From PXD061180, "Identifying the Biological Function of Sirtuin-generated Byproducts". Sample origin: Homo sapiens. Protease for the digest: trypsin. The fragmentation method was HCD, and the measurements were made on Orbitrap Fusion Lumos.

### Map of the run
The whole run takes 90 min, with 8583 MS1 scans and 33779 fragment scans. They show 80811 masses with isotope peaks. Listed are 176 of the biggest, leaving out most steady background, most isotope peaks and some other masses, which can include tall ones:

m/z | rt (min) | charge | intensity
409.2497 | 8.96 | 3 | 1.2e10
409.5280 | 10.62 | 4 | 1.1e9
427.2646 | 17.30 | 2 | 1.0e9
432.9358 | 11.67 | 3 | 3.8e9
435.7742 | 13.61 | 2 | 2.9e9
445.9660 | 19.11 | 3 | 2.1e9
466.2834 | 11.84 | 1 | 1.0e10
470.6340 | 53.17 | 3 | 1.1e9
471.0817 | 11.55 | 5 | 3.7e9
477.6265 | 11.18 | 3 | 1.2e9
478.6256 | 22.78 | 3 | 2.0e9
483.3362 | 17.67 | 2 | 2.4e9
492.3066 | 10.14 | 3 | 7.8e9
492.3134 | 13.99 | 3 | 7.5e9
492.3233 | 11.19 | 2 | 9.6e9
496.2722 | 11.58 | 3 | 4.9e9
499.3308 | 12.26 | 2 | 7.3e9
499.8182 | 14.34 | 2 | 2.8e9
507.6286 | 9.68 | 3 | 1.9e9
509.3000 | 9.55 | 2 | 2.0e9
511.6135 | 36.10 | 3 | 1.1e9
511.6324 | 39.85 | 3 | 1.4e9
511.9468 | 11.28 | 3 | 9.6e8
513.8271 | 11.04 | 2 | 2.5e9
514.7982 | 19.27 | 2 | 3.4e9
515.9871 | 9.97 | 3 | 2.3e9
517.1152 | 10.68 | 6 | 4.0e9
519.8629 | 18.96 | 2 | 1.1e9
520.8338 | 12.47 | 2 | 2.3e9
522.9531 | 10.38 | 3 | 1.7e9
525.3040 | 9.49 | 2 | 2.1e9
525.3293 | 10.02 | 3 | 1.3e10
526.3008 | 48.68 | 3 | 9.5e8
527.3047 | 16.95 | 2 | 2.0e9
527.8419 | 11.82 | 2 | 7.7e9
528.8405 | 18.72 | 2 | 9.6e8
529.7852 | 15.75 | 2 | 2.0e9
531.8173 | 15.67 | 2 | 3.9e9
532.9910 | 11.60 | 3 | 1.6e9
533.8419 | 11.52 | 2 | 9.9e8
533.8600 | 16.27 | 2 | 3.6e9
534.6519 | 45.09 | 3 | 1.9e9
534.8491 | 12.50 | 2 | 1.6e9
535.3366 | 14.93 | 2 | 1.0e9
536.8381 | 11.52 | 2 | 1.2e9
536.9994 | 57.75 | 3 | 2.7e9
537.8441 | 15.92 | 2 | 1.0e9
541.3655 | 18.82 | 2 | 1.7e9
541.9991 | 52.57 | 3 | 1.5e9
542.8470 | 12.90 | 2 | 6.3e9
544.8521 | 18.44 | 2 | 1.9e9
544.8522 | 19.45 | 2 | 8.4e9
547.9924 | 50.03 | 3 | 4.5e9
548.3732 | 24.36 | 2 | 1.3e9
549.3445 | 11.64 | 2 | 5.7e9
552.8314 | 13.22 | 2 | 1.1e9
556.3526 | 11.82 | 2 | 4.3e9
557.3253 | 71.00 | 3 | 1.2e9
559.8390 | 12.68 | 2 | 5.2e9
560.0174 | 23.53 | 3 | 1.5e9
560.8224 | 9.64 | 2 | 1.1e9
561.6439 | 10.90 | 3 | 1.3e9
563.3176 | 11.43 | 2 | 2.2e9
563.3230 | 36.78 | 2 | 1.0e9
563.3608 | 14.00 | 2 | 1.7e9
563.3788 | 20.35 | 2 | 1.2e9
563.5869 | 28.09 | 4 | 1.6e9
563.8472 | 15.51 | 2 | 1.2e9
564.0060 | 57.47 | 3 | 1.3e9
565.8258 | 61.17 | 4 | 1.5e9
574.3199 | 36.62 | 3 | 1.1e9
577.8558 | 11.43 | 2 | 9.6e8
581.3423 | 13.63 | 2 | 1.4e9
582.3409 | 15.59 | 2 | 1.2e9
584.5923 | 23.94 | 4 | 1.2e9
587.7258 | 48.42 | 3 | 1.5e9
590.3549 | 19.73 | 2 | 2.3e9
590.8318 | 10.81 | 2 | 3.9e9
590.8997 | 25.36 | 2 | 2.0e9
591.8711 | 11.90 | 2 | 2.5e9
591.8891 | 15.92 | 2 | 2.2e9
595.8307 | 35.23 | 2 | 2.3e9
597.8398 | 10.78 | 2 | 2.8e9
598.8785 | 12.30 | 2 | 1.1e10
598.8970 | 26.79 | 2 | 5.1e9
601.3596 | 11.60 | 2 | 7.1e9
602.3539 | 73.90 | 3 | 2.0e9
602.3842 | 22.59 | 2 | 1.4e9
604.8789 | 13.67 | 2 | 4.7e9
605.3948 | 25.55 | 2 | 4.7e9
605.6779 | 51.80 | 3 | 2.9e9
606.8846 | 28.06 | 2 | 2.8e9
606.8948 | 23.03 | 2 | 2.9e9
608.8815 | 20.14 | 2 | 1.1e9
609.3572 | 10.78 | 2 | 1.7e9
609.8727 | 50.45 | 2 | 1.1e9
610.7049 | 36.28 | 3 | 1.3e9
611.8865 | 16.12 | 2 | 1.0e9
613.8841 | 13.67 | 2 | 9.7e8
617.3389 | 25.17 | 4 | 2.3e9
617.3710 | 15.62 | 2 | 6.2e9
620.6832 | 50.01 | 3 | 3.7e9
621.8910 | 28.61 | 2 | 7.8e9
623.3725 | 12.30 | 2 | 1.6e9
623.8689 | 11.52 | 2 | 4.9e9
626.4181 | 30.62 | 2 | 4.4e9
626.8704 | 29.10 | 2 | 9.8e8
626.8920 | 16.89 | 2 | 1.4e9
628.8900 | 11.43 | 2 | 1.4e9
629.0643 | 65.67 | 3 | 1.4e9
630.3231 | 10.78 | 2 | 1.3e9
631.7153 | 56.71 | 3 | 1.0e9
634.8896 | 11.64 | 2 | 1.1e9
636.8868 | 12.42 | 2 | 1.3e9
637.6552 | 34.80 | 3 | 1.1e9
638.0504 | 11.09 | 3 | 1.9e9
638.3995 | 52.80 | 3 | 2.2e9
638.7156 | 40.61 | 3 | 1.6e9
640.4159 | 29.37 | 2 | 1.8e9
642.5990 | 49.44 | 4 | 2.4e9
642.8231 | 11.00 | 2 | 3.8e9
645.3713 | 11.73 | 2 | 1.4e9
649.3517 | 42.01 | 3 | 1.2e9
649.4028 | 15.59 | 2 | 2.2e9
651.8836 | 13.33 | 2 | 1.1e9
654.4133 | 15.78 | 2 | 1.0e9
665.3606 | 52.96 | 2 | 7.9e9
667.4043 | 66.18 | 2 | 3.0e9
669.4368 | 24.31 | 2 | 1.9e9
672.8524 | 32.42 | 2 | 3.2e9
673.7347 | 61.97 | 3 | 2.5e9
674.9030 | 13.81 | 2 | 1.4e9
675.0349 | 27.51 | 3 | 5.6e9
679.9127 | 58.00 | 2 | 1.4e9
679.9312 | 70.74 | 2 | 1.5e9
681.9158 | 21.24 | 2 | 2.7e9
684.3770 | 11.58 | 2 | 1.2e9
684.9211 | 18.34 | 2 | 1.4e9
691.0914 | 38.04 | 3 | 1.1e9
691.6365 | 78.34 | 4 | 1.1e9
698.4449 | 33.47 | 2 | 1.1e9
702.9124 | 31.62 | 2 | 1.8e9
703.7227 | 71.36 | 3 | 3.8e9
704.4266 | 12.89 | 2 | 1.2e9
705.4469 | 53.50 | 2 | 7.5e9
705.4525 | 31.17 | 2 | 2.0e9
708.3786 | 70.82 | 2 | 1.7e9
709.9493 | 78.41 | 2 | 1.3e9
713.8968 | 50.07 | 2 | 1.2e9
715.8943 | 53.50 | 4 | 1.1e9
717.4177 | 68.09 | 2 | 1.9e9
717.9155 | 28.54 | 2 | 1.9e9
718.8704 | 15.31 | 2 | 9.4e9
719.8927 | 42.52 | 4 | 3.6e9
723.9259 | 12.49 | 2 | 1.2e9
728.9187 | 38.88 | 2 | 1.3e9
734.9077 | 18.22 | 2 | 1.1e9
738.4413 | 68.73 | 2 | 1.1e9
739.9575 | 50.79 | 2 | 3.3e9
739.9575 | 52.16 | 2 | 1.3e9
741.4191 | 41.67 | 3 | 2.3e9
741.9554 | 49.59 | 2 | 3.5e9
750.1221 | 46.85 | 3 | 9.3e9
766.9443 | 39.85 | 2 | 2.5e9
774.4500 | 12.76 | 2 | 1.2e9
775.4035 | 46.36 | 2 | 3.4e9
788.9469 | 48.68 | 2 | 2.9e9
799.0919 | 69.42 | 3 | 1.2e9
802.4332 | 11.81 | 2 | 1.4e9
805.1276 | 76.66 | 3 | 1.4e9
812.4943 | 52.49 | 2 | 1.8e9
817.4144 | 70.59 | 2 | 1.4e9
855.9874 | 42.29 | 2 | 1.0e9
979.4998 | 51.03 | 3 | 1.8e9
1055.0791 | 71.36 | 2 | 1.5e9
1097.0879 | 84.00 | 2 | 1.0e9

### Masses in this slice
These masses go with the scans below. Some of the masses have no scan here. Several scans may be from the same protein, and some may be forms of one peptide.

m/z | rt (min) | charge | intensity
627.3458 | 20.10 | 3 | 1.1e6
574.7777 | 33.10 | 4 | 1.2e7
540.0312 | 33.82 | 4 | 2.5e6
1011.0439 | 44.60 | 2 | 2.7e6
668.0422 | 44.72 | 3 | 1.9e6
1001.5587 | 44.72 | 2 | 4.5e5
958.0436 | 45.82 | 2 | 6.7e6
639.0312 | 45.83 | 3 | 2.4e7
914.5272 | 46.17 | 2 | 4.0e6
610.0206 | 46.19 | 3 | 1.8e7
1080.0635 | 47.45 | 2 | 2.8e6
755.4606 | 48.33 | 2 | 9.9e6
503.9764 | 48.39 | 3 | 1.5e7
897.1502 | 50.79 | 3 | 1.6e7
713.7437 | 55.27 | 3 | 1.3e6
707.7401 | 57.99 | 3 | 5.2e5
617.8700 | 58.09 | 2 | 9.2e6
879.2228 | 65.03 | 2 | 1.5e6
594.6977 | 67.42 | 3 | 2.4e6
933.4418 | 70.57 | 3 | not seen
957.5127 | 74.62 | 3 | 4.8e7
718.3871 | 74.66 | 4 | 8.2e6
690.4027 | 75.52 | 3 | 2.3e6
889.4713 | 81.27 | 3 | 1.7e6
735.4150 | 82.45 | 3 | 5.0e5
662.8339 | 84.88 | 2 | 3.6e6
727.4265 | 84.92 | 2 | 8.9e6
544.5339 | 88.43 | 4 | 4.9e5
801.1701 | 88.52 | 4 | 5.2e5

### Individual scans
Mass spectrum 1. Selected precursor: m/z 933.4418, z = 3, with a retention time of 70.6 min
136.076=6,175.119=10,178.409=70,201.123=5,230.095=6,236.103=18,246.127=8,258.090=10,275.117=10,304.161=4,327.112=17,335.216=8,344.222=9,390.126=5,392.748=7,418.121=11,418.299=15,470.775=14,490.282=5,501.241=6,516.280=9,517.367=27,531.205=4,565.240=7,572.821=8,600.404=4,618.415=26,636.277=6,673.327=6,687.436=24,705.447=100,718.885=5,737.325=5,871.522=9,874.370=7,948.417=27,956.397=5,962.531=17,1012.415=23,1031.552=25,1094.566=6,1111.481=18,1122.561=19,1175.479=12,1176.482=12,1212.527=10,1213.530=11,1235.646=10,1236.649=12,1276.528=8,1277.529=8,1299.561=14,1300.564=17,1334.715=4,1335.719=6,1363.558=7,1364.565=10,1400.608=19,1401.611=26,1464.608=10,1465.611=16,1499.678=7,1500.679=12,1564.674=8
Possible peptides:
1) [TMTpro]-LVTSPC[Carbamidomethyl]C[Carbamidomethyl]IVTSTYGW[Dioxidation]TANM[Oxidation]ER (90%)
Source protein: Heat shock protein HSP 90-alpha (HSP90AA1, P07900)
Assignments: 705.447 is b4 | 948.417 is y8-CH4SO | 517.367 is b2 | 1401.611 is y12-CH4SO isotope | 618.415 is b3 | 687.436 is b4-H2O | 1012.415 is y8 | 1400.608 is y12-CH4SO | 1122.561 is b7 | 1111.481 is y9-CH4SO | 962.531 is b6 | 1300.564 is y11-CH4SO isotope | 1465.611 is y12 isotope | 418.299 is b1 | 1299.561 is y11-CH4SO | 1176.482 is y9 isotope | 1500.679 is y13-CH4SO isotope | 1236.649 is b8 isotope | 1175.479 is y9 | 418.121 is internal-PC[Carbamidomethyl]C[Carbamidomethyl] | 1213.530 is y10-CH4SO isotope | 1212.527 is y10-CH4SO | 1364.565 is y11 isotope | 1464.608 is y12 | 1235.646 is b8 | 175.119 is y1 | 1277.529 is y10 isotope | 1276.528 is y10 | 1499.678 is y13-CH4SO | 1363.558 is y11 | 565.240 is y4 | 1335.719 is b9 isotope | 136.076 is imm. Y | 1094.566 is a7 | 636.277 is y5 | 673.327 is y6-CH4SO | 501.241 is y4-CH4SO | 737.325 is y6 | 600.404 is b3-H2O | 531.205 is internal-PC[Carbamidomethyl]C[Carbamidomethyl]I | 304.161 is y2 | 1334.715 is b9

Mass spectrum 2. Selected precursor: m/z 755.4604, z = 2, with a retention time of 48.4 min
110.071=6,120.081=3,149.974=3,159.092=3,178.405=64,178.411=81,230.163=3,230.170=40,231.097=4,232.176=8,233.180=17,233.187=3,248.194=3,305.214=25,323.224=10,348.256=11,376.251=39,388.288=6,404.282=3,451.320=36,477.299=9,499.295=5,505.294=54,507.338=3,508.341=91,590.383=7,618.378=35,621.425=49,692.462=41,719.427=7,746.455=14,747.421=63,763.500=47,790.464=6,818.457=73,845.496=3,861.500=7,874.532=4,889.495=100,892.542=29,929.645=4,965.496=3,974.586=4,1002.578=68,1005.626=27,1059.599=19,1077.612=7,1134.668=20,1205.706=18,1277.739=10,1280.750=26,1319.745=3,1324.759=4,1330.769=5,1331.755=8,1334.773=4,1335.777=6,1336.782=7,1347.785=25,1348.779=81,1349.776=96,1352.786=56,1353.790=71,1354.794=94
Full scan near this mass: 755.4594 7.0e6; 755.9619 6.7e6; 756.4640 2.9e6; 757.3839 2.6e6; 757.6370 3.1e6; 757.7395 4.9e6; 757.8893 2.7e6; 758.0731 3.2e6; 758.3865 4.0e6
Possible peptides:
1) [TMTpro]-AELEAALGK[TMTpro] (99%)
Source protein: Ankyrin repeat domain-containing protein 24 (ANKRD24, Q8TF21) (or a close relative)
Assignments: 889.495 is b6 | 508.341 is y2 | 818.457 is b5 | 1002.578 is b7 | 747.421 is b4 | 505.294 is b2 | 621.425 is y3 | 763.500 is y5 | 692.462 is y4 | 376.251 is b1 | 451.320 is y1 | 618.378 is b3 | 892.542 is y6 | 1005.626 is y7 | 305.214 is cleaved tag | 1134.668 is y8 | 1059.599 is b8 | 746.455 is precursor-H2O²⁺ | 348.256 is a1 | 477.299 is a2 | 861.500 is a6 | 590.383 is a3 | 719.427 is a4 | 790.464 is a5 | 974.586 is a7 | 874.532 is y6-H2O

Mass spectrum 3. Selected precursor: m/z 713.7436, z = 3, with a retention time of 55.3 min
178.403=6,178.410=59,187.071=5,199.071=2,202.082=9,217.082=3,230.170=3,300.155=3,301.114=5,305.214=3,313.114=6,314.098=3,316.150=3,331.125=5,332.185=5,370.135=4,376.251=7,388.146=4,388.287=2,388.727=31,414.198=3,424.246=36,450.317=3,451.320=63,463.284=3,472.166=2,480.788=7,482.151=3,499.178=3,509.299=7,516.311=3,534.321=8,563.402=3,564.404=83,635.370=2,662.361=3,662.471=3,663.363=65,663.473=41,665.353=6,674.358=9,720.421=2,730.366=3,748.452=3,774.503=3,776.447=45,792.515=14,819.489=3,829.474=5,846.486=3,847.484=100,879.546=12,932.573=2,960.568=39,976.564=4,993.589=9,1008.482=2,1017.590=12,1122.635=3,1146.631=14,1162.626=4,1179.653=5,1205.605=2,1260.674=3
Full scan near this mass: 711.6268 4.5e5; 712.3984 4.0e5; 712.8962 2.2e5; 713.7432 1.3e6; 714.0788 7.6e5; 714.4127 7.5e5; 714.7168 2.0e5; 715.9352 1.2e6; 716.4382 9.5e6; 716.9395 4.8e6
Possible peptides:
1) [TMTpro]-ASAELALGENSEVLK[TMTpro] (99%)
Source protein: Aspartate aminotransferase, mitochondrial (GOT2, P00505)
Assignments: 847.484 is b6 | 564.404 is y2 | 663.363 is b4 | 451.320 is y1 | 776.447 is b5 | 663.473 is y3 | 960.568 is b7 | 792.515 is y4 | 1146.631 is b9 | 879.546 is y5 | 1017.590 is b8 | 202.082 is internal-NS | 993.589 is y6 | 534.321 is b3 | 376.251 is b1 | 313.114 is internal-ENS-H2O | 301.114 is internal-GEN | 187.071 is internal-GE | 1179.653 is y8 | 331.125 is internal-ENS | 829.474 is b6-H2O | 1162.626 is y8-NH3 | 388.146 is internal-GENS | 976.564 is y6-NH3 | 305.214 is cleaved tag | 217.082 is internal-SE | 463.284 is b2 | 774.503 is y4-H2O | 300.155 is internal-LGE | 414.198 is internal-LGEN | 819.489 is a6 | 1122.635 is y7 | 1260.674 is b10 | 748.452 is a5 | 316.150 is internal-SEV | 516.311 is b3-H2O | 932.573 is a7 | 635.370 is a4 | 199.071 is internal-SE-H2O

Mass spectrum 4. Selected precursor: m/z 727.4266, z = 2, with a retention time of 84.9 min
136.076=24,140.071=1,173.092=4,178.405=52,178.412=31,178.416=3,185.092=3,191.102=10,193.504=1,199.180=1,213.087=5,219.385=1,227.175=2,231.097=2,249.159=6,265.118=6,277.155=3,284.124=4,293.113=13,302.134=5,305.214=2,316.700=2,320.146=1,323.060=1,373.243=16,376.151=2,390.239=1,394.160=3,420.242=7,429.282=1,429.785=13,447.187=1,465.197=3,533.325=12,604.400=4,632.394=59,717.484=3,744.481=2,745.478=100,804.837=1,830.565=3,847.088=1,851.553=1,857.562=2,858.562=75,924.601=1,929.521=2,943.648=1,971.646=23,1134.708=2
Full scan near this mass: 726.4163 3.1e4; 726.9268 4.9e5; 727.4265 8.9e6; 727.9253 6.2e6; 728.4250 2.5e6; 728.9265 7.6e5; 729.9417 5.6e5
Possible peptides:
1) [TMTpro]-DLVILLYETA (99%)
Source protein: Heat shock protein HSP 90-alpha (HSP90AA1, P07900) (or a close relative)
Assignments: 745.478 is b4 | 858.562 is b5 | 632.394 is b3 | 136.076 is imm. Y | 971.646 is b6 | 293.113 is internal-YE | 533.325 is b2 | 191.102 is y2 | 420.242 is b1 | 265.118 is internal-YE-CO | 249.159 is internal-LY-CO | 213.087 is internal-ET-H2O | 302.134 is y3-H2O | 604.400 is a3 | 173.092 is y2-H2O | 394.160 is internal-YET | 717.484 is a4 | 830.565 is a5 | 277.155 is internal-LY | 465.197 is y4-H2O | 227.175 is internal-IL | 376.151 is internal-YET-H2O | 1134.708 is b7 | 231.097 is internal-ET | 305.214 is cleaved tag | 390.239 is internal-LLY | 320.146 is y3 | 199.180 is internal-IL-CO | 943.648 is a6

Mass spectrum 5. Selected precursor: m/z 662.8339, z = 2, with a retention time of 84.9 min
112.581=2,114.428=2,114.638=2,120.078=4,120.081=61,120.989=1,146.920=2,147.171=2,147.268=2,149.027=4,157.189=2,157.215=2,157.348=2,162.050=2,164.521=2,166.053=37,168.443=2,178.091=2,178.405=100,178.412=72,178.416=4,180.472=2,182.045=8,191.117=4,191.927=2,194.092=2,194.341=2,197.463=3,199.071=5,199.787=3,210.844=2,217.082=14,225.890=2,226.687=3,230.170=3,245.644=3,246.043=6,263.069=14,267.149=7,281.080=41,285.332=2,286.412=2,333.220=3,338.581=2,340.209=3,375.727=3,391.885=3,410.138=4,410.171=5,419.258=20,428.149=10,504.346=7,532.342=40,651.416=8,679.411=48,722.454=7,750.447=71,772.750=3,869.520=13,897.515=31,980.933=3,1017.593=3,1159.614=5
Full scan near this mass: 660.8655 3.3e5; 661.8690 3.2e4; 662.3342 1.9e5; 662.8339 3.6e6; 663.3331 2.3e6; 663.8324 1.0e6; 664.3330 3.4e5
Possible peptides:
1) [TMTpro]-NLFAFFDM[Oxidation] (99%)
Source protein: Aspartate aminotransferase, mitochondrial (GOT2, P00505)
Assignments: 750.447 is b4 | 120.081 is imm. F | 679.411 is b3 | 281.080 is y2 | 532.342 is b2 | 166.053 is y1 | 897.515 is b5 | 419.258 is b1 | 217.082 is y2-CH4SO | 263.069 is y2-H2O | 869.520 is a5 | 428.149 is y3 | 651.416 is a3 | 722.454 is a4 | 504.346 is a2 | 410.171 is internal-FFD | 1159.614 is b7 | 410.138 is y3-H2O

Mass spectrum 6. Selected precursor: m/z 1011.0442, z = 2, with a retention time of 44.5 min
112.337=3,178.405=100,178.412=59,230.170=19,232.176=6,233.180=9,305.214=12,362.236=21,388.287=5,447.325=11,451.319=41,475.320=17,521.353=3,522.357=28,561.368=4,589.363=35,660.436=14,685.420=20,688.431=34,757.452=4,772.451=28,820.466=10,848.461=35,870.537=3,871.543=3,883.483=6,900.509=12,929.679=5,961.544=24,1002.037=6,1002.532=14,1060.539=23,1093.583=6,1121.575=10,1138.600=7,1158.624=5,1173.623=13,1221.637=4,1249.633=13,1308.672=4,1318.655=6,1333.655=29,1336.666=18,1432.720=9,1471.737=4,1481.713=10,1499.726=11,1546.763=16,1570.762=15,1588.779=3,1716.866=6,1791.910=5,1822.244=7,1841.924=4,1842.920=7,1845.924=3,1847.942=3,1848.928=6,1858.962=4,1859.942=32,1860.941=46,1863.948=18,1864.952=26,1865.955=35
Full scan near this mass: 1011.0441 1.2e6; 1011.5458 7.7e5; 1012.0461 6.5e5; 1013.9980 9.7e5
Possible peptides:
1) [TMTpro]-GINVC[Carbamidomethyl]LC[Carbamidomethyl]QSYAK[TMTpro] (99%)
Source protein: Aspartate aminotransferase, mitochondrial (GOT2, P00505)
Assignments: 451.319 is y1 | 848.461 is b5 | 589.363 is b3 | 688.431 is b4 | 1333.655 is y8 | 522.357 is y2 | 772.451 is y4 | 961.544 is b6 | 1060.539 is y6 | 362.236 is b1 | 685.420 is y3 | 1336.666 is b9 | 475.320 is b2 | 1546.763 is y10 | 1570.762 is b11 | 1002.532 is precursor-NH3²⁺ | 660.436 is a4 | 1249.633 is b8 | 1173.623 is y7 | 900.509 is y5 | 305.214 is cleaved tag | 1499.726 is b10 | 447.325 is a2 | 1121.575 is b7 | 820.466 is a5 | 1481.713 is b10-H2O | 1432.720 is y9 | 883.483 is y5-NH3 | 1318.655 is b9-H2O | 1093.583 is a7 | 1002.037 is precursor-H2O²⁺ | 1471.737 is a10 | 1308.672 is a9 | 561.368 is a3 | 1221.637 is a8

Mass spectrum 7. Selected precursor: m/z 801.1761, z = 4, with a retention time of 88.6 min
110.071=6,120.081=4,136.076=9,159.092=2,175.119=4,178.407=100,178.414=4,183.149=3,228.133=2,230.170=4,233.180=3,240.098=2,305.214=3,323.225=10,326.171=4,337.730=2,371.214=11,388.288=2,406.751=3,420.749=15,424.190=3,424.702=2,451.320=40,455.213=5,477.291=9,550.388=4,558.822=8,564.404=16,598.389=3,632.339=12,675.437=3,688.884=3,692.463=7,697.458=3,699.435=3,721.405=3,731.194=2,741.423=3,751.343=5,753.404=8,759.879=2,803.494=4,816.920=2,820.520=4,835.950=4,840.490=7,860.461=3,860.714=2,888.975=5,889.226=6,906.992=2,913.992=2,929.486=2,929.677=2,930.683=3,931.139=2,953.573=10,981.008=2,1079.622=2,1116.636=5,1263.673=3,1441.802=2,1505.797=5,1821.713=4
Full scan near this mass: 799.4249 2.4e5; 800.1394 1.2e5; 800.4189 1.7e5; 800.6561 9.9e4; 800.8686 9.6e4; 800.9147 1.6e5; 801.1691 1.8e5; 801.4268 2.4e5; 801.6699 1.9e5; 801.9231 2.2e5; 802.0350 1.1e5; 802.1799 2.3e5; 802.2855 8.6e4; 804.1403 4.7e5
Possible peptides:
1) [TMTpro]-HGLEVIYM[Oxidation]IEPIDEYC[Carbamidomethyl]VQQLK[TMTpro] (99%)
Source protein: Heat shock protein HSP 90-alpha (HSP90AA1, P07900)
Assignments: 451.320 is y1 | 564.404 is y2 | 420.749 is b5²⁺ | 632.339 is b8²⁺ | 371.214 is b4²⁺ | 953.573 is b6 | 136.076 is imm. Y | 477.291 is b6²⁺ | 558.822 is b7²⁺ | 753.404 is b10²⁺ | 840.490 is b5 | 692.463 is y3 | 110.071 is imm. H | 1505.797 is b10 | 455.213 is internal-EPID | 1116.636 is b7 | 326.171 is internal-PID | 820.520 is y4 | 803.494 is y4-NH3 | 1263.673 is b8 | 741.423 is b4 | 305.214 is cleaved tag | 675.437 is y3-NH3 | 688.884 is b9²⁺ | 424.190 is internal-IYM[Oxidation] | 228.133 is internal-VQ | 1441.802 is b10-CH4SO | 1079.622 is y6

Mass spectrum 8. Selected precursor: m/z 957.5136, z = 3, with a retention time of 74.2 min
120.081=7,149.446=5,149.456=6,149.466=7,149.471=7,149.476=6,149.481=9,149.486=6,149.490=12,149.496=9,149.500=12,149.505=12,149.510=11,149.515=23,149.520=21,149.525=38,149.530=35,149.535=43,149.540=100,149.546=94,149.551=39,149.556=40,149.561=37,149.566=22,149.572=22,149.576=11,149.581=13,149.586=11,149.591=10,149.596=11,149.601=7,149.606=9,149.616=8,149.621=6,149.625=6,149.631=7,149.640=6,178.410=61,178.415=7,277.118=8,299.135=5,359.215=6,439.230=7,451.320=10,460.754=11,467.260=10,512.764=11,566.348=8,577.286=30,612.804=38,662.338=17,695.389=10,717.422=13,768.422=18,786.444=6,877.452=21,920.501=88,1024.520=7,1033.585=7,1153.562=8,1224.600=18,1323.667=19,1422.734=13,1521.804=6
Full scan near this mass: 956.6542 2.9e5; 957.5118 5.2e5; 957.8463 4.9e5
Possible peptides:
1) [TMTpro]-INNAC[Carbamidomethyl]FEAVVVTNTIPQEDK[TMTpro] (99%)
Source protein: Ribose-phosphate pyrophosphokinase 1 (PRPS1, P60891)
Assignments: 920.501 is y5 | 877.452 is b5 | 1323.667 is b9 | 1224.600 is b8 | 1422.734 is b10 | 717.422 is b4 | 460.754 is y5²⁺ | 695.389 is y3 | 451.320 is y1 | 566.348 is y2 | 1153.562 is b7 | 120.081 is imm. F | 1024.520 is b6 | 1033.585 is y6 | 1521.804 is b11

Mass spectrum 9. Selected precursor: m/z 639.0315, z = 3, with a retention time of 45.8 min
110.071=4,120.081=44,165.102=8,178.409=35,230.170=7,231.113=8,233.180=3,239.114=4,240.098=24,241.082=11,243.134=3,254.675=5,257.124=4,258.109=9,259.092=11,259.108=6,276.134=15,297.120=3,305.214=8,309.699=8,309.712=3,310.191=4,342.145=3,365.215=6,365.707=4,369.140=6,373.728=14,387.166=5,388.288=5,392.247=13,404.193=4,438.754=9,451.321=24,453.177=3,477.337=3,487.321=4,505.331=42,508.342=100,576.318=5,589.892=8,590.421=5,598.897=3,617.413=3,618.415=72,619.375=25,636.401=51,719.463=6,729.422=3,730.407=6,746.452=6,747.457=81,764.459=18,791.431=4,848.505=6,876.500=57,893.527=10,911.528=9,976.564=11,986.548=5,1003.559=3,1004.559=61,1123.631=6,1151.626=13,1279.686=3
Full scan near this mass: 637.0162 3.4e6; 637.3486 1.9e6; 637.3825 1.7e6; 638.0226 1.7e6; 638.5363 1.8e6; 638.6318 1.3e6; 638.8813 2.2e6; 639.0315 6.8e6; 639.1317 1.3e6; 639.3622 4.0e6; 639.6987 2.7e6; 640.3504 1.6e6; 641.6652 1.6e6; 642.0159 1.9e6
Possible peptides:
1) [TMTpro]-SLLEEQFQQGK[TMTpro] (99%)
Source protein: Small ribosomal subunit protein eS8 (RPS8, P62241)
Assignments: 508.342 is y2 | 747.457 is b4 | 618.415 is b3 | 1004.559 is b6 | 876.500 is b5 | 636.401 is y3 | 120.081 is imm. F | 505.331 is b2 | 619.375 is y3-NH3 | 451.321 is y1 | 240.098 is internal-EQ-H2O | 764.459 is y4 | 276.134 is internal-QF | 1151.626 is b7 | 392.247 is b1 | 241.082 is internal-EE-H2O | 259.092 is internal-EE | 976.564 is a6 | 258.109 is internal-EQ | 911.528 is y5 | 305.214 is cleaved tag | 848.505 is a5 | 1123.631 is a7 | 746.452 is y4-H2O | 719.463 is a4 | 590.421 is a3 | 986.548 is b6-H2O | 254.675 is y2²⁺ | 487.321 is b2-H2O | 257.124 is internal-QQ | 310.191 is y3-NH3²⁺ | 404.193 is internal-QFQ | 477.337 is a2 | 243.134 is internal-LE | 1279.686 is b8

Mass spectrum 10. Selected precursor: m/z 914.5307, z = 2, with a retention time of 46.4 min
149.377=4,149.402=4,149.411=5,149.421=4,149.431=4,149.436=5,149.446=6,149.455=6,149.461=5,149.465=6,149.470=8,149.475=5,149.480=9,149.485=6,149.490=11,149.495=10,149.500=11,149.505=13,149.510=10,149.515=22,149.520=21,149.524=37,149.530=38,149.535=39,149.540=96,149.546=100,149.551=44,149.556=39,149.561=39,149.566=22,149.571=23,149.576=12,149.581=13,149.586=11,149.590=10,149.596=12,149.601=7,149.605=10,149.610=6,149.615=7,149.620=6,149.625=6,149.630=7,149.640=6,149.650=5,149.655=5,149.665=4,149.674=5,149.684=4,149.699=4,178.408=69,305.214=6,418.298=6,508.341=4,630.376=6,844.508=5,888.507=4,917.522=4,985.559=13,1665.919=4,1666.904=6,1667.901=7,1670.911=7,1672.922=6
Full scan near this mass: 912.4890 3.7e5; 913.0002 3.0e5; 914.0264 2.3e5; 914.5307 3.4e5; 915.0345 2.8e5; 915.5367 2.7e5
Possible peptides: none found

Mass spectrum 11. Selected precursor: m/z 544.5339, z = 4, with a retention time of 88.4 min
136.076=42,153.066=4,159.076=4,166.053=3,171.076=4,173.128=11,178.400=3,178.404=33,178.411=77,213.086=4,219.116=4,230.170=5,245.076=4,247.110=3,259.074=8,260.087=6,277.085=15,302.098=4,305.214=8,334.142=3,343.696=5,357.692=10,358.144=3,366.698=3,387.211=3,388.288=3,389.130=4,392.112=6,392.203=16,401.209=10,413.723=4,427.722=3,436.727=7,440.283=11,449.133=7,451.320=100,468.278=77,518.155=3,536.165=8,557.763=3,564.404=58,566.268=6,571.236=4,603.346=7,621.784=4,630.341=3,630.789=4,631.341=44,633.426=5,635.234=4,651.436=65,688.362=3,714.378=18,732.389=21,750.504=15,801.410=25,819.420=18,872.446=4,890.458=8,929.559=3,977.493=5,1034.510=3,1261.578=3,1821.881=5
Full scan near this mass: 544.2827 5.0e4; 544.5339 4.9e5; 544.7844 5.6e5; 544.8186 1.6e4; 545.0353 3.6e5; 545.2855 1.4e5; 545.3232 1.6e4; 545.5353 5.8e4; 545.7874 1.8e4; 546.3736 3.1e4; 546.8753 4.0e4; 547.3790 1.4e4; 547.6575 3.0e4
Possible peptides:
1) [TMTpro]-YYTSASGDEM[Oxidation]VSLK[TMTpro] (99%)
Source protein: Heat shock protein HSP 90-alpha (HSP90AA1, P07900)
Assignments: 451.320 is y1 | 468.278 is b1 | 651.436 is y3 | 564.404 is y2 | 631.341 is b2 | 136.076 is imm. Y | 801.410 is b4-H2O | 732.389 is b3 | 819.420 is b4 | 714.378 is b3-H2O | 750.504 is y4 | 277.085 is internal-EM[Oxidation] | 440.283 is a1 | 305.214 is cleaved tag | 890.458 is b5 | 259.074 is internal-EM[Oxidation]-H2O | 603.346 is a2 | 449.133 is internal-GDEM[Oxidation] | 260.087 is internal-SGD | 392.112 is internal-DEM[Oxidation] | 633.426 is y3-H2O | 977.493 is b6 | 872.446 is b5-H2O | 389.130 is internal-SGDE | 245.076 is internal-DE | 219.116 is internal-M[Oxidation]V-CO | 302.098 is internal-GDE | 159.076 is internal-SA | 247.110 is internal-M[Oxidation]V | 334.142 is internal-M[Oxidation]VS | 1034.510 is b7

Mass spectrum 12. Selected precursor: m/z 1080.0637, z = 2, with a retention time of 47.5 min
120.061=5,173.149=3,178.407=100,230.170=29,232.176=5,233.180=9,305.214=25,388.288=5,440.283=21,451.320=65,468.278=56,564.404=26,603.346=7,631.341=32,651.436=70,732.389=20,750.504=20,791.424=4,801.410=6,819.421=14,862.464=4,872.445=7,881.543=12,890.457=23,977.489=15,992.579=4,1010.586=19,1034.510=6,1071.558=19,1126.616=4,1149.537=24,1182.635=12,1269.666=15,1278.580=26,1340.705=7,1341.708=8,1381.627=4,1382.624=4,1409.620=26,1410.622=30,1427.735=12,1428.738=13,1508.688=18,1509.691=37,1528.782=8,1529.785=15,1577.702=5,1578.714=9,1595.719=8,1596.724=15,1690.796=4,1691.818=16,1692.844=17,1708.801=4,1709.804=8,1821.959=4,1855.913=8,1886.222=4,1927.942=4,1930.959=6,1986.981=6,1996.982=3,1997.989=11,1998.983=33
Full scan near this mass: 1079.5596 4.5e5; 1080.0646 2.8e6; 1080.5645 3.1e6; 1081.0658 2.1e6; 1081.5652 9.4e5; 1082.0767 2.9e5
Relative to scan 11, the neutral mass is about 15.99 Da lighter. The peaks in common include that scan's b4, b5, b6, b7, y1, y2, y3 and y4.
Possible peptides:
1) [TMTpro]-YYTSASGDEMVSLK[TMTpro] (99%)
Source protein: Heat shock protein HSP 90-alpha (HSP90AA1, P07900)
Assignments: 651.436 is y3 | 451.320 is y1 | 468.278 is b1 | 631.341 is b2 | 1410.622 is b10 isotope | 564.404 is y2 | 1409.620 is b10 | 1278.580 is b9 | 305.214 is cleaved tag | 1149.537 is b8 | 890.457 is b5 | 440.283 is a1 | 732.389 is b3 | 750.504 is y4 | 1071.558 is precursor-NH3²⁺ | 1010.586 is y6 | 1508.688 is b11 | 1269.666 is y9 | 977.489 is b6 | 1529.785 is y12 isotope | 1596.724 is b12 isotope | 819.421 is b4 | 1428.738 is y11 isotope | 881.543 is y5 | 1427.735 is y11 | 1182.635 is y8 | 1341.708 is y10 isotope | 1528.782 is y12 | 1595.719 is b12 | 603.346 is a2 | 1340.705 is y10 | 872.445 is b5-H2O | 801.410 is b4-H2O | 1034.510 is b7 | 1577.702 is b12-H2O | 791.424 is a4 | 1690.796 is b13-H2O | 862.464 is a5 | 1708.801 is b13 | 992.579 is y6-H2O | 1382.624 is a10 isotope | 1381.627 is a10

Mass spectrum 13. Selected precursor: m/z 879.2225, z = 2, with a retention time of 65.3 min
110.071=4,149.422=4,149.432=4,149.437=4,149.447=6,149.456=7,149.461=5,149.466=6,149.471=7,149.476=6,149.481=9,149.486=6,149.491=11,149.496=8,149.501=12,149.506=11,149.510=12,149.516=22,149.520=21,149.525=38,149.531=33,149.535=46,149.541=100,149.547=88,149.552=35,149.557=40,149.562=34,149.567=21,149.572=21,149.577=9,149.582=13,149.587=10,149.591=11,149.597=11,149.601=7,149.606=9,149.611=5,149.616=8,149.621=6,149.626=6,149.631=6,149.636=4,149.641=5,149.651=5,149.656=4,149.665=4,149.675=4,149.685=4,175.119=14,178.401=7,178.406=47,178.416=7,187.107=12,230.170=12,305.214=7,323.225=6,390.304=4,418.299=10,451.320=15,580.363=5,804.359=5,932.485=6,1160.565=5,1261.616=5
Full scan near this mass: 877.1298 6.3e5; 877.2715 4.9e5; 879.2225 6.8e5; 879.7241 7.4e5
Possible peptides: unassigned

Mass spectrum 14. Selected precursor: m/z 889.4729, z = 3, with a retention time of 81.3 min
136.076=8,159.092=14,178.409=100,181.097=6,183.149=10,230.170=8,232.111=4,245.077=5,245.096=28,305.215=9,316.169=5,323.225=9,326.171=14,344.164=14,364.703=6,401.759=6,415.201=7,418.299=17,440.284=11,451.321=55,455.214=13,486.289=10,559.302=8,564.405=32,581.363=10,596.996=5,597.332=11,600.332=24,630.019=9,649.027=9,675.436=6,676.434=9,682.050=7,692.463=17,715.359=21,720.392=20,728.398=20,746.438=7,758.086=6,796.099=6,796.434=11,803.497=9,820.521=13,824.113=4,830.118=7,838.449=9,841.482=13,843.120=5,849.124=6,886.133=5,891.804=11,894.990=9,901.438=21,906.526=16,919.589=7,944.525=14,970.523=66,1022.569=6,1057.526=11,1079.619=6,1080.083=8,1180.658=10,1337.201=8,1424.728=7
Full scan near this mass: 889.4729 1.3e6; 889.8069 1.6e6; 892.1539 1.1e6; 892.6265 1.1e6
Relative to scan 7, this peptide measures about 535.28 Da lighter. Shared peaks include that scan's y1, y2, y3, y4 and y6. Moved by the same mass: that scan's b6 to 418.299 (b1 here), b7 to 581.363 (b2 here), b8 to 728.398 (b3 here), b10 to 970.523 (b5 here).
Possible peptides:
1) [TMTpro]-IYM[Oxidation]IEPIDEYC[Carbamidomethyl]VQQLK[TMTpro] (99%)
Source protein: Heat shock protein HSP 90-alpha (HSP90AA1, P07900)
Assignments: 970.523 is b5 | 451.321 is y1 | 564.405 is y2 | 728.398 is b3 | 418.299 is b1 | 692.463 is y3 | 906.526 is b5-CH4SO | 326.171 is internal-PID | 841.482 is b4 | 820.521 is y4 | 455.214 is internal-EPID | 581.363 is b2 | 1180.658 is b7 | 305.215 is cleaved tag | 803.497 is y4-NH3 | 136.076 is imm. Y | 919.589 is y5 | 1424.728 is b9 | 675.436 is y3-NH3 | 1079.619 is y6

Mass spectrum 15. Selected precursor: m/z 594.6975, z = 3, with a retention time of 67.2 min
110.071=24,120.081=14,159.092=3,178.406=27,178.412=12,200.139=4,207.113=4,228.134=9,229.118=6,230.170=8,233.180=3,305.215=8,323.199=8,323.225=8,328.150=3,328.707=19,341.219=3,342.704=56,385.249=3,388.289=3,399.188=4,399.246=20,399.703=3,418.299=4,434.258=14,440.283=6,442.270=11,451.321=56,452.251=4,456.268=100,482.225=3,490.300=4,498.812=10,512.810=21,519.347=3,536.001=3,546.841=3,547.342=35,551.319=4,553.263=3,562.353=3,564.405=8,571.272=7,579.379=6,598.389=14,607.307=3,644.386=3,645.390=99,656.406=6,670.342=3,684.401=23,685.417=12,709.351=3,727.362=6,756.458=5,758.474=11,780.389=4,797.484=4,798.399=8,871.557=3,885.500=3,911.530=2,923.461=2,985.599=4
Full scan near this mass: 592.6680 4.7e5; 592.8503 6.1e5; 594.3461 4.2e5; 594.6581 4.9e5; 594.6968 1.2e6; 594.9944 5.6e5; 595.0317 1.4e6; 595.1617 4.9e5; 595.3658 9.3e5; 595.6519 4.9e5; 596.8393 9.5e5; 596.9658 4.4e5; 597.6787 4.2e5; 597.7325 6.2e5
Possible peptides:
1) [TMTpro]-ELHINLIPN[Ammonia-loss]K[TMTpro] (75%)
Source protein: Heat shock protein HSP 90-alpha (HSP90AA1, P07900) (or a close relative), if the peptide is right
Assignments: 456.268 is b5²⁺ | 645.390 is y3 | 451.321 is y1 | 342.704 is b3²⁺ | 547.342 is b2 | 110.071 is imm. H | 684.401 is b3 | 512.810 is b6²⁺ | 399.246 is b4²⁺ | 434.258 is b1 | 758.474 is y4 | 228.134 is internal-IN | 305.215 is cleaved tag | 323.199 is y3²⁺ | 656.406 is a3 | 797.484 is b4 | 200.139 is internal-IN-CO | 985.599 is y6 | 341.219 is internal-INL | 519.347 is a2 | 871.557 is y5 | 911.530 is b5

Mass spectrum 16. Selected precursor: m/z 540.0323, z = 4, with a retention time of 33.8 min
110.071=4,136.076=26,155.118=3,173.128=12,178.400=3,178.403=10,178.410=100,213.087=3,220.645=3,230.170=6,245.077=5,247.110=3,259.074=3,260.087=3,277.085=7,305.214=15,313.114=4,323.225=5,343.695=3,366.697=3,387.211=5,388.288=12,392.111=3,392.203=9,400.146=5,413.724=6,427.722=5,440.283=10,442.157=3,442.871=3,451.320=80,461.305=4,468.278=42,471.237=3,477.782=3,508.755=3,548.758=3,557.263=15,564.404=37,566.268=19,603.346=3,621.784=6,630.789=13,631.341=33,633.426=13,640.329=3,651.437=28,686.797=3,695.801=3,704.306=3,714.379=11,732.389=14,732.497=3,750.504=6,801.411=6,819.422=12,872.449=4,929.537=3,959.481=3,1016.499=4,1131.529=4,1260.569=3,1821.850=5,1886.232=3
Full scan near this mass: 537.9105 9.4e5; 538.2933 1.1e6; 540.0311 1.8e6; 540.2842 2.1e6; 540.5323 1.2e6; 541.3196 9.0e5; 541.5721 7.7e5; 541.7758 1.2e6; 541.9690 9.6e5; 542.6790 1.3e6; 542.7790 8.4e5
Compared with scan 11, this peptide measures about 18.01 Da lighter. The peaks in common include scan 11's b1, b2, b3, b4, y1, y2, y3 and y4. Shifted by that mass: scan 11's b6 to 959.481, b7 to 1016.499.
Possible peptides:
1) [TMTpro]-YYTSAS[Dehydrated]GDEM[Oxidation]VSLK[TMTpro] (70%)
2) [TMTpro]-YYTSASGD[Dehydrated]EM[Oxidation]VSLK[TMTpro] (10%)
The site of the modification is ambiguous.
Source protein: Heat shock protein HSP 90-alpha (HSP90AA1, P07900)
Assignments for the first candidate: 451.320 is y1 | 468.278 is b1 | 564.404 is y2 | 631.341 is b2 | 651.437 is y3 | 136.076 is imm. Y | 305.214 is cleaved tag | 732.389 is b3 | 633.426 is y3-H2O | 819.422 is b4 | 714.379 is b3-H2O | 440.283 is a1 | 277.085 is internal-EM[Oxidation] | 801.411 is b4-H2O | 750.504 is y4 | 245.077 is internal-DE | 1131.529 is b8 | 872.449 is b5-H2O | 1016.499 is b7 | 313.114 is internal-AS[Dehydrated]GD | 392.111 is internal-DEM[Oxidation] | 603.346 is a2 | 247.110 is internal-M[Oxidation]V | 1260.569 is b9 | 259.074 is internal-EM[Oxidation]-H2O | 732.497 is y4-H2O | 959.481 is b6

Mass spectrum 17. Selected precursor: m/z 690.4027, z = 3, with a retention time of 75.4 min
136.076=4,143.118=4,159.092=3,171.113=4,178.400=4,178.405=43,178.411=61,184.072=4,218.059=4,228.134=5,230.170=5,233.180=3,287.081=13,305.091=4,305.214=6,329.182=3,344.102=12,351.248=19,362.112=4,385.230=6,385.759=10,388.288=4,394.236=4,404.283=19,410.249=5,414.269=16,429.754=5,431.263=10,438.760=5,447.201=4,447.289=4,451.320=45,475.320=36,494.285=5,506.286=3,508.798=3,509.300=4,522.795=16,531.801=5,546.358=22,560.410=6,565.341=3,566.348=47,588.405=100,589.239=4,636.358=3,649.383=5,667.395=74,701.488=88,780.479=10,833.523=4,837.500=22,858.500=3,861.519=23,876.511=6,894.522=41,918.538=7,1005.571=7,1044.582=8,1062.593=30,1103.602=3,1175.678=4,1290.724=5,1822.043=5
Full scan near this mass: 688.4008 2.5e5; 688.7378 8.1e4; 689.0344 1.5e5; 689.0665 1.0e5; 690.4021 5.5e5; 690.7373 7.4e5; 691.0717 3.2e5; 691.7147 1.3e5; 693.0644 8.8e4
Possible peptides: unknown

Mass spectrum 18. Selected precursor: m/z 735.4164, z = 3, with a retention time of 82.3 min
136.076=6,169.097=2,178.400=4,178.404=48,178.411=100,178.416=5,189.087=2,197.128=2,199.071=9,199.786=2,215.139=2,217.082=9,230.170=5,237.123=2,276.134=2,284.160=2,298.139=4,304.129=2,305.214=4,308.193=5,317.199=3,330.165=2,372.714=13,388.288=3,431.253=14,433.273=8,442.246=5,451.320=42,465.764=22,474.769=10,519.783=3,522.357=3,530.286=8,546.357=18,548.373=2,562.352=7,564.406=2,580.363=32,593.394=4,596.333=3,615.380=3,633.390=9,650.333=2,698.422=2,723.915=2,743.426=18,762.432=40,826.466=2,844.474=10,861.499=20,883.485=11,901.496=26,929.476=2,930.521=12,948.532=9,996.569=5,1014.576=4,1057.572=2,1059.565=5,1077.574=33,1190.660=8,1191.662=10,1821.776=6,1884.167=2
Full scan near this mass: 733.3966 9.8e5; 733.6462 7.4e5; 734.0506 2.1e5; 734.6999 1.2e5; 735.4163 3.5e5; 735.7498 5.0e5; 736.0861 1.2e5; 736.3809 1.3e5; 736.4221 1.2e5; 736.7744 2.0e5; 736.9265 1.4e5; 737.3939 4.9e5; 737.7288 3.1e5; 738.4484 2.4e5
Possible peptides:
1) [TMTpro]-QISEVSELLGTYEK[TMTpro] (99%)
Source protein: GRIP and coiled-coil domain-containing protein 1 (GCC1, Q96CN9)
Assignments: 451.320 is y1 | 762.432 is b4 | 1077.574 is b7 | 580.363 is y2 | 901.496 is y5 | 861.499 is b5 | 743.426 is y3 | 546.357 is b2 | 930.521 is b6-H2O | 883.485 is y5-H2O | 1191.662 is b8 isotope | 844.474 is y4 | 633.390 is b3 | 199.071 is internal-SE-H2O | 217.082 is internal-SE | 948.532 is b6 | 433.273 is b1 | 1190.660 is b8 | 562.352 is y2-H2O | 136.076 is imm. Y | 1059.565 is b7-H2O | 442.246 is y5-H2O²⁺ | 996.569 is y6-H2O | 305.214 is cleaved tag | 1014.576 is y6 | 615.380 is b3-H2O | 330.165 is internal-ISE | 826.466 is y4-H2O | 189.087 is internal-SE-CO

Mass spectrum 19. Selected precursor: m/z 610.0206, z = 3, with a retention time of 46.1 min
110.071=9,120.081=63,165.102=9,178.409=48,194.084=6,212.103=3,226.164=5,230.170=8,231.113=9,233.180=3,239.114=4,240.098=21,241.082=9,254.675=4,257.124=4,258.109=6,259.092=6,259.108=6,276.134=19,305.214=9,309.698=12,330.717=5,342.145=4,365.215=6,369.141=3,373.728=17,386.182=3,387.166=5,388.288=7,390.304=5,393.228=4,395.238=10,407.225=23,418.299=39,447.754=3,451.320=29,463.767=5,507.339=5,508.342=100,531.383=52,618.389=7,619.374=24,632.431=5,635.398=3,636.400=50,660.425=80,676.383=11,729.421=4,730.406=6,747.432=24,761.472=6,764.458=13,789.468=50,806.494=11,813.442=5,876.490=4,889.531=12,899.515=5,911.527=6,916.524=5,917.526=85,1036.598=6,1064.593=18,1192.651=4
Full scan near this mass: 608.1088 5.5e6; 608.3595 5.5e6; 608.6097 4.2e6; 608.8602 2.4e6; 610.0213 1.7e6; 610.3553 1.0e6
Against scan 9, the neutral mass is about 87.03 Da lighter. Recurring here: scan 9's y1, y2, y2²⁺, y3, y4 and y5. Moved by the same mass: that scan's b2 to 418.299 (b1 here), b3 to 531.383 (b2 here), b4 to 660.425 (b3 here), b5 to 789.468 (b4 here), b6 to 917.526 (b5 here).
Possible peptides:
1) [TMTpro]-LLEEQFQQGK[TMTpro] (99%)
Source protein: Small ribosomal subunit protein eS8 (RPS8, P62241)
Assignments: 508.342 is y2 | 917.526 is b5 | 660.425 is b3 | 120.081 is imm. F | 531.383 is b2 | 636.400 is y3 | 789.468 is b4 | 418.299 is b1 | 451.320 is y1 | 619.374 is y3-NH3 | 747.432 is y4-NH3 | 240.098 is internal-EQ-H2O | 276.134 is internal-QF | 1064.593 is b6 | 764.458 is y4 | 889.531 is a5 | 241.082 is internal-EE-H2O | 305.214 is cleaved tag | 618.389 is y3-H2O | 259.092 is internal-EE | 911.527 is y5 | 1036.598 is a6 | 761.472 is a4 | 258.109 is internal-EQ | 632.431 is a3 | 390.304 is a1 | 226.164 is y1²⁺ | 899.515 is b5-H2O | 1192.651 is b7 | 254.675 is y2²⁺ | 257.124 is internal-QQ | 447.754 is y5-NH3²⁺

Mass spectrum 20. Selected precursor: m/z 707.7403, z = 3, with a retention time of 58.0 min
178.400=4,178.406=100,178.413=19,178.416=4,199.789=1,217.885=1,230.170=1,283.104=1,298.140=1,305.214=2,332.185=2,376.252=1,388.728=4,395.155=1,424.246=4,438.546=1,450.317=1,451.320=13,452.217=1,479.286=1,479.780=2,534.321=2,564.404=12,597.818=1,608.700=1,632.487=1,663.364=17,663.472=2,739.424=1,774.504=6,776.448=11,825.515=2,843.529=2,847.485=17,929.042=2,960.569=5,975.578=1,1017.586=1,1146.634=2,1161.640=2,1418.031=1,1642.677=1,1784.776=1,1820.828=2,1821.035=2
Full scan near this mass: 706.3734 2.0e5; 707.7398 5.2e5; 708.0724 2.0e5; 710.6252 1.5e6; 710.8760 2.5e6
Relative to scan 3, the neutral mass is about 18.01 Da lighter. Shared peaks include that scan's b5, b6, b7, b8, b9, y1, y2 and y3. Moved by the same mass: scan 3's y4 to 774.504, y6 to 975.578, y8 to 1161.640.
Possible peptides:
1) [TMTpro]-ASAELALGENSE[Dehydrated]VLK[TMTpro] (75%)
2) [TMTpro]-ASAELALGENS[Dehydrated]EVLK[TMTpro] (10%)
The site of the modification is ambiguous.
Source protein: Aspartate aminotransferase, mitochondrial (GOT2, P00505)
Assignments for the first candidate: 847.485 is b6 | 663.364 is b4 | 451.320 is y1 | 564.404 is y2 | 776.448 is b5 | 774.504 is y4 | 960.569 is b7 | 663.472 is y3 | 479.780 is y6-NH3²⁺ | 534.321 is b3 | 1146.634 is b9 | 843.529 is y5-H2O | 305.214 is cleaved tag | 1161.640 is y8 | 298.140 is internal-SE[Dehydrated]V | 479.286 is y6-H2O²⁺ | 975.578 is y6 | 376.252 is b1 | 1017.586 is b8

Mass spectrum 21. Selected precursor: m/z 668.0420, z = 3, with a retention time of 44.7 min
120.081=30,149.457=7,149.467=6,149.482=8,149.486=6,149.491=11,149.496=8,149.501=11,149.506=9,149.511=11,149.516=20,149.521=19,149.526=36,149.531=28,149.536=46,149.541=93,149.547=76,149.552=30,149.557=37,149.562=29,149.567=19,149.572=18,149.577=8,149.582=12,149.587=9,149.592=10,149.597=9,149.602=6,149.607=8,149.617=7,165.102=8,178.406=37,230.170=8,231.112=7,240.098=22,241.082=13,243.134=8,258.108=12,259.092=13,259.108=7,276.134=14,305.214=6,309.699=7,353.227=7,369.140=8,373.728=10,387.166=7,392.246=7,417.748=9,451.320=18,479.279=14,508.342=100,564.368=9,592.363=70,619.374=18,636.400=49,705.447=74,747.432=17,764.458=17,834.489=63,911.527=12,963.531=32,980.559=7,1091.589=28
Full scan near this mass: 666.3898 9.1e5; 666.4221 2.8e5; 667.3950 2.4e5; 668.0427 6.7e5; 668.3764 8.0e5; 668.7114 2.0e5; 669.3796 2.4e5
Against scan 9, the neutral mass is about 87.03 Da heavier. Shared peaks include that scan's b1, y1, y2, y3, y4 and y5. Shifted by that mass: that scan's b2 to 592.363 (b3 here), b3 to 705.447 (b4 here), b4 to 834.489 (b5 here), b5 to 963.531 (b6 here), b6 to 1091.589 (b7 here).
Possible peptides:
1) [TMTpro]-SSLLEEQFQQGK[TMTpro] (99%)
Source protein: Small ribosomal subunit protein eS8 (RPS8, P62241)
Assignments: 508.342 is y2 | 705.447 is b4 | 592.363 is b3 | 834.489 is b5 | 636.400 is y3 | 963.531 is b6 | 120.081 is imm. F | 1091.589 is b7 | 240.098 is internal-EQ-H2O | 619.374 is y3-NH3 | 451.320 is y1 | 747.432 is y4-NH3 | 764.458 is y4 | 479.279 is b2 | 276.134 is internal-QF | 241.082 is internal-EE-H2O | 259.092 is internal-EE | 258.108 is internal-EQ | 911.527 is y5 | 564.368 is a3 | 243.134 is internal-LE | 392.246 is b1 | 305.214 is cleaved tag

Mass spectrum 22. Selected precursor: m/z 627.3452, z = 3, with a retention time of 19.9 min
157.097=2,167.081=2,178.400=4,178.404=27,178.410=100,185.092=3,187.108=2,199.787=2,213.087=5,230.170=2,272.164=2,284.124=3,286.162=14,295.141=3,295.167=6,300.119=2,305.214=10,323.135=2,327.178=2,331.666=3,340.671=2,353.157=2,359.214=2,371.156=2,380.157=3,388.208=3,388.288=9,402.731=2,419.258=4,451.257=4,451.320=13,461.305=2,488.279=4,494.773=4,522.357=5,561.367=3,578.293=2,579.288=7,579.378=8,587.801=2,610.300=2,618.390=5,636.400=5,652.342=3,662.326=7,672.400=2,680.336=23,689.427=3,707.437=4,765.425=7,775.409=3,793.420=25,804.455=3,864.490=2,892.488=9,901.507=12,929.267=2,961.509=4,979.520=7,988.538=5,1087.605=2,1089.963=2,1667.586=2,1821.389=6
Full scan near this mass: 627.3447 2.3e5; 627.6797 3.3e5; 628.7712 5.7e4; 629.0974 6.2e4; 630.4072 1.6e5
Possible peptides:
1) [TMTpro]-NC[Carbamidomethyl]TIVSPD[Dehydrated]AGGAK[TMTpro] (90%)
Source protein: Ribose-phosphate pyrophosphokinase 1 (PRPS1, P60891)
Assignments: 793.420 is b4 | 680.336 is b3 | 451.320 is y1 | 901.507 is y7 | 305.214 is cleaved tag | 892.488 is b5 | 579.378 is y3 | 765.425 is a4 | 662.326 is b3-H2O | 979.520 is b6 | 579.288 is b2 | 618.390 is y4-H2O | 636.400 is y4 | 522.357 is y2 | 988.538 is y8 | 451.257 is y7²⁺ | 419.258 is b1 | 707.437 is y5 | 494.773 is y8²⁺ | 961.509 is b6-H2O | 652.342 is a3 | 804.455 is y6 | 380.157 is internal-PD[Dehydrated]AGG | 561.367 is y3-H2O | 775.409 is b4-H2O | 323.135 is internal-PD[Dehydrated]AG | 402.731 is y6²⁺ | 1087.605 is y9 | 864.490 is a5

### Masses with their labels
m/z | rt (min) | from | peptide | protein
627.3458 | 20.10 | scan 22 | [TMTpro]-NC[Carbamidomethyl]TIVSPD[Dehydrated]AGGAK[TMTpro] | PRPS1
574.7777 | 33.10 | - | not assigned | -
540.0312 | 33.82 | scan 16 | [TMTpro]-YYTSAS[Dehydrated]GDEM[Oxidation]VSLK[TMTpro] (site uncertain) | HSP90AA1
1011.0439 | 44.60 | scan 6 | [TMTpro]-GINVC[Carbamidomethyl]LC[Carbamidomethyl]QSYAK[TMTpro] | GOT2
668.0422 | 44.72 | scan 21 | [TMTpro]-SSLLEEQFQQGK[TMTpro] | RPS8
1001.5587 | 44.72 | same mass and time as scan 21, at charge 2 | [TMTpro]-SSLLEEQFQQGK[TMTpro] | RPS8
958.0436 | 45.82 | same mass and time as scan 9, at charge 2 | [TMTpro]-SLLEEQFQQGK[TMTpro] | RPS8
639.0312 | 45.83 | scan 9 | [TMTpro]-SLLEEQFQQGK[TMTpro] | RPS8
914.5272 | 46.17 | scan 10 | not assigned | -
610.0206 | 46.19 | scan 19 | [TMTpro]-LLEEQFQQGK[TMTpro] | RPS8
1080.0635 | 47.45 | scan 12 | [TMTpro]-YYTSASGDEMVSLK[TMTpro] | HSP90AA1
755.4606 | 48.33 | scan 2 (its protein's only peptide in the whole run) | [TMTpro]-AELEAALGK[TMTpro] | ANKRD24 (or a close relative) (rests on one peptide)
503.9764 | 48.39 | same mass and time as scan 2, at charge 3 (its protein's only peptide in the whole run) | [TMTpro]-AELEAALGK[TMTpro] | ANKRD24 (or a close relative) (rests on one peptide)
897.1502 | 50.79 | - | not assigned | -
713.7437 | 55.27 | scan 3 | [TMTpro]-ASAELALGENSEVLK[TMTpro] | GOT2
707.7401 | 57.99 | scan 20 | [TMTpro]-ASAELALGENSE[Dehydrated]VLK[TMTpro] (site uncertain) | GOT2
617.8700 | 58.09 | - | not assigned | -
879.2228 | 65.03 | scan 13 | not assigned | -
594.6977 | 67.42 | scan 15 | [TMTpro]-ELHINLIPN[Ammonia-loss]K[TMTpro] (uncertain) | HSP90AA1 (or a close relative), if the peptide is right
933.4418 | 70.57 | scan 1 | [TMTpro]-LVTSPC[Carbamidomethyl]C[Carbamidomethyl]IVTSTYGW[Dioxidation]TANM[Oxidation]ER | HSP90AA1
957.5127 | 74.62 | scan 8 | [TMTpro]-INNAC[Carbamidomethyl]FEAVVVTNTIPQEDK[TMTpro] | PRPS1
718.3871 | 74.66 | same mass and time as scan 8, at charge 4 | [TMTpro]-INNAC[Carbamidomethyl]FEAVVVTNTIPQEDK[TMTpro] | PRPS1
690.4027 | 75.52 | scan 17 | not assigned | -
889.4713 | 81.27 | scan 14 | [TMTpro]-IYM[Oxidation]IEPIDEYC[Carbamidomethyl]VQQLK[TMTpro] | HSP90AA1
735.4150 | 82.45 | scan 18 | [TMTpro]-QISEVSELLGTYEK[TMTpro] | GCC1
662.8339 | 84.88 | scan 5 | [TMTpro]-NLFAFFDM[Oxidation] | GOT2
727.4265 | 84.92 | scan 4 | [TMTpro]-DLVILLYETA | HSP90AA1 (or a close relative)
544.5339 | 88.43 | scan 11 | [TMTpro]-YYTSASGDEM[Oxidation]VSLK[TMTpro] | HSP90AA1
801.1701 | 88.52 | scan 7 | [TMTpro]-HGLEVIYM[Oxidation]IEPIDEYC[Carbamidomethyl]VQQLK[TMTpro] | HSP90AA1

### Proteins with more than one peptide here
- Scans 1, 4, 7, 11, 12, 14 and 16: 5 peptides of Heat shock protein HSP 90-alpha (HSP90AA1, P07900). These scans cover residues 465-478, 514-534, 592-612 and 661-670 of its 732 residues. 1 of the peptides could also come from a close relative. Scan 15 may belong here too.
- Scans 3, 5, 6 and 20: 3 peptides of Aspartate aminotransferase, mitochondrial (GOT2, P00505). These scans cover residues 108-122, 237-244 and 268-279 of its 430 residues.
- Scans 8 and 22: 2 peptides of Ribose-phosphate pyrophosphokinase 1 (PRPS1, P60891). These scans cover residues 164-176 and 261-280 of its 318 residues.
- Scans 9, 19 and 21: 3 peptides of Small ribosomal subunit protein eS8 (RPS8, P62241). These scans cover residues 159-170 of its 208 residues.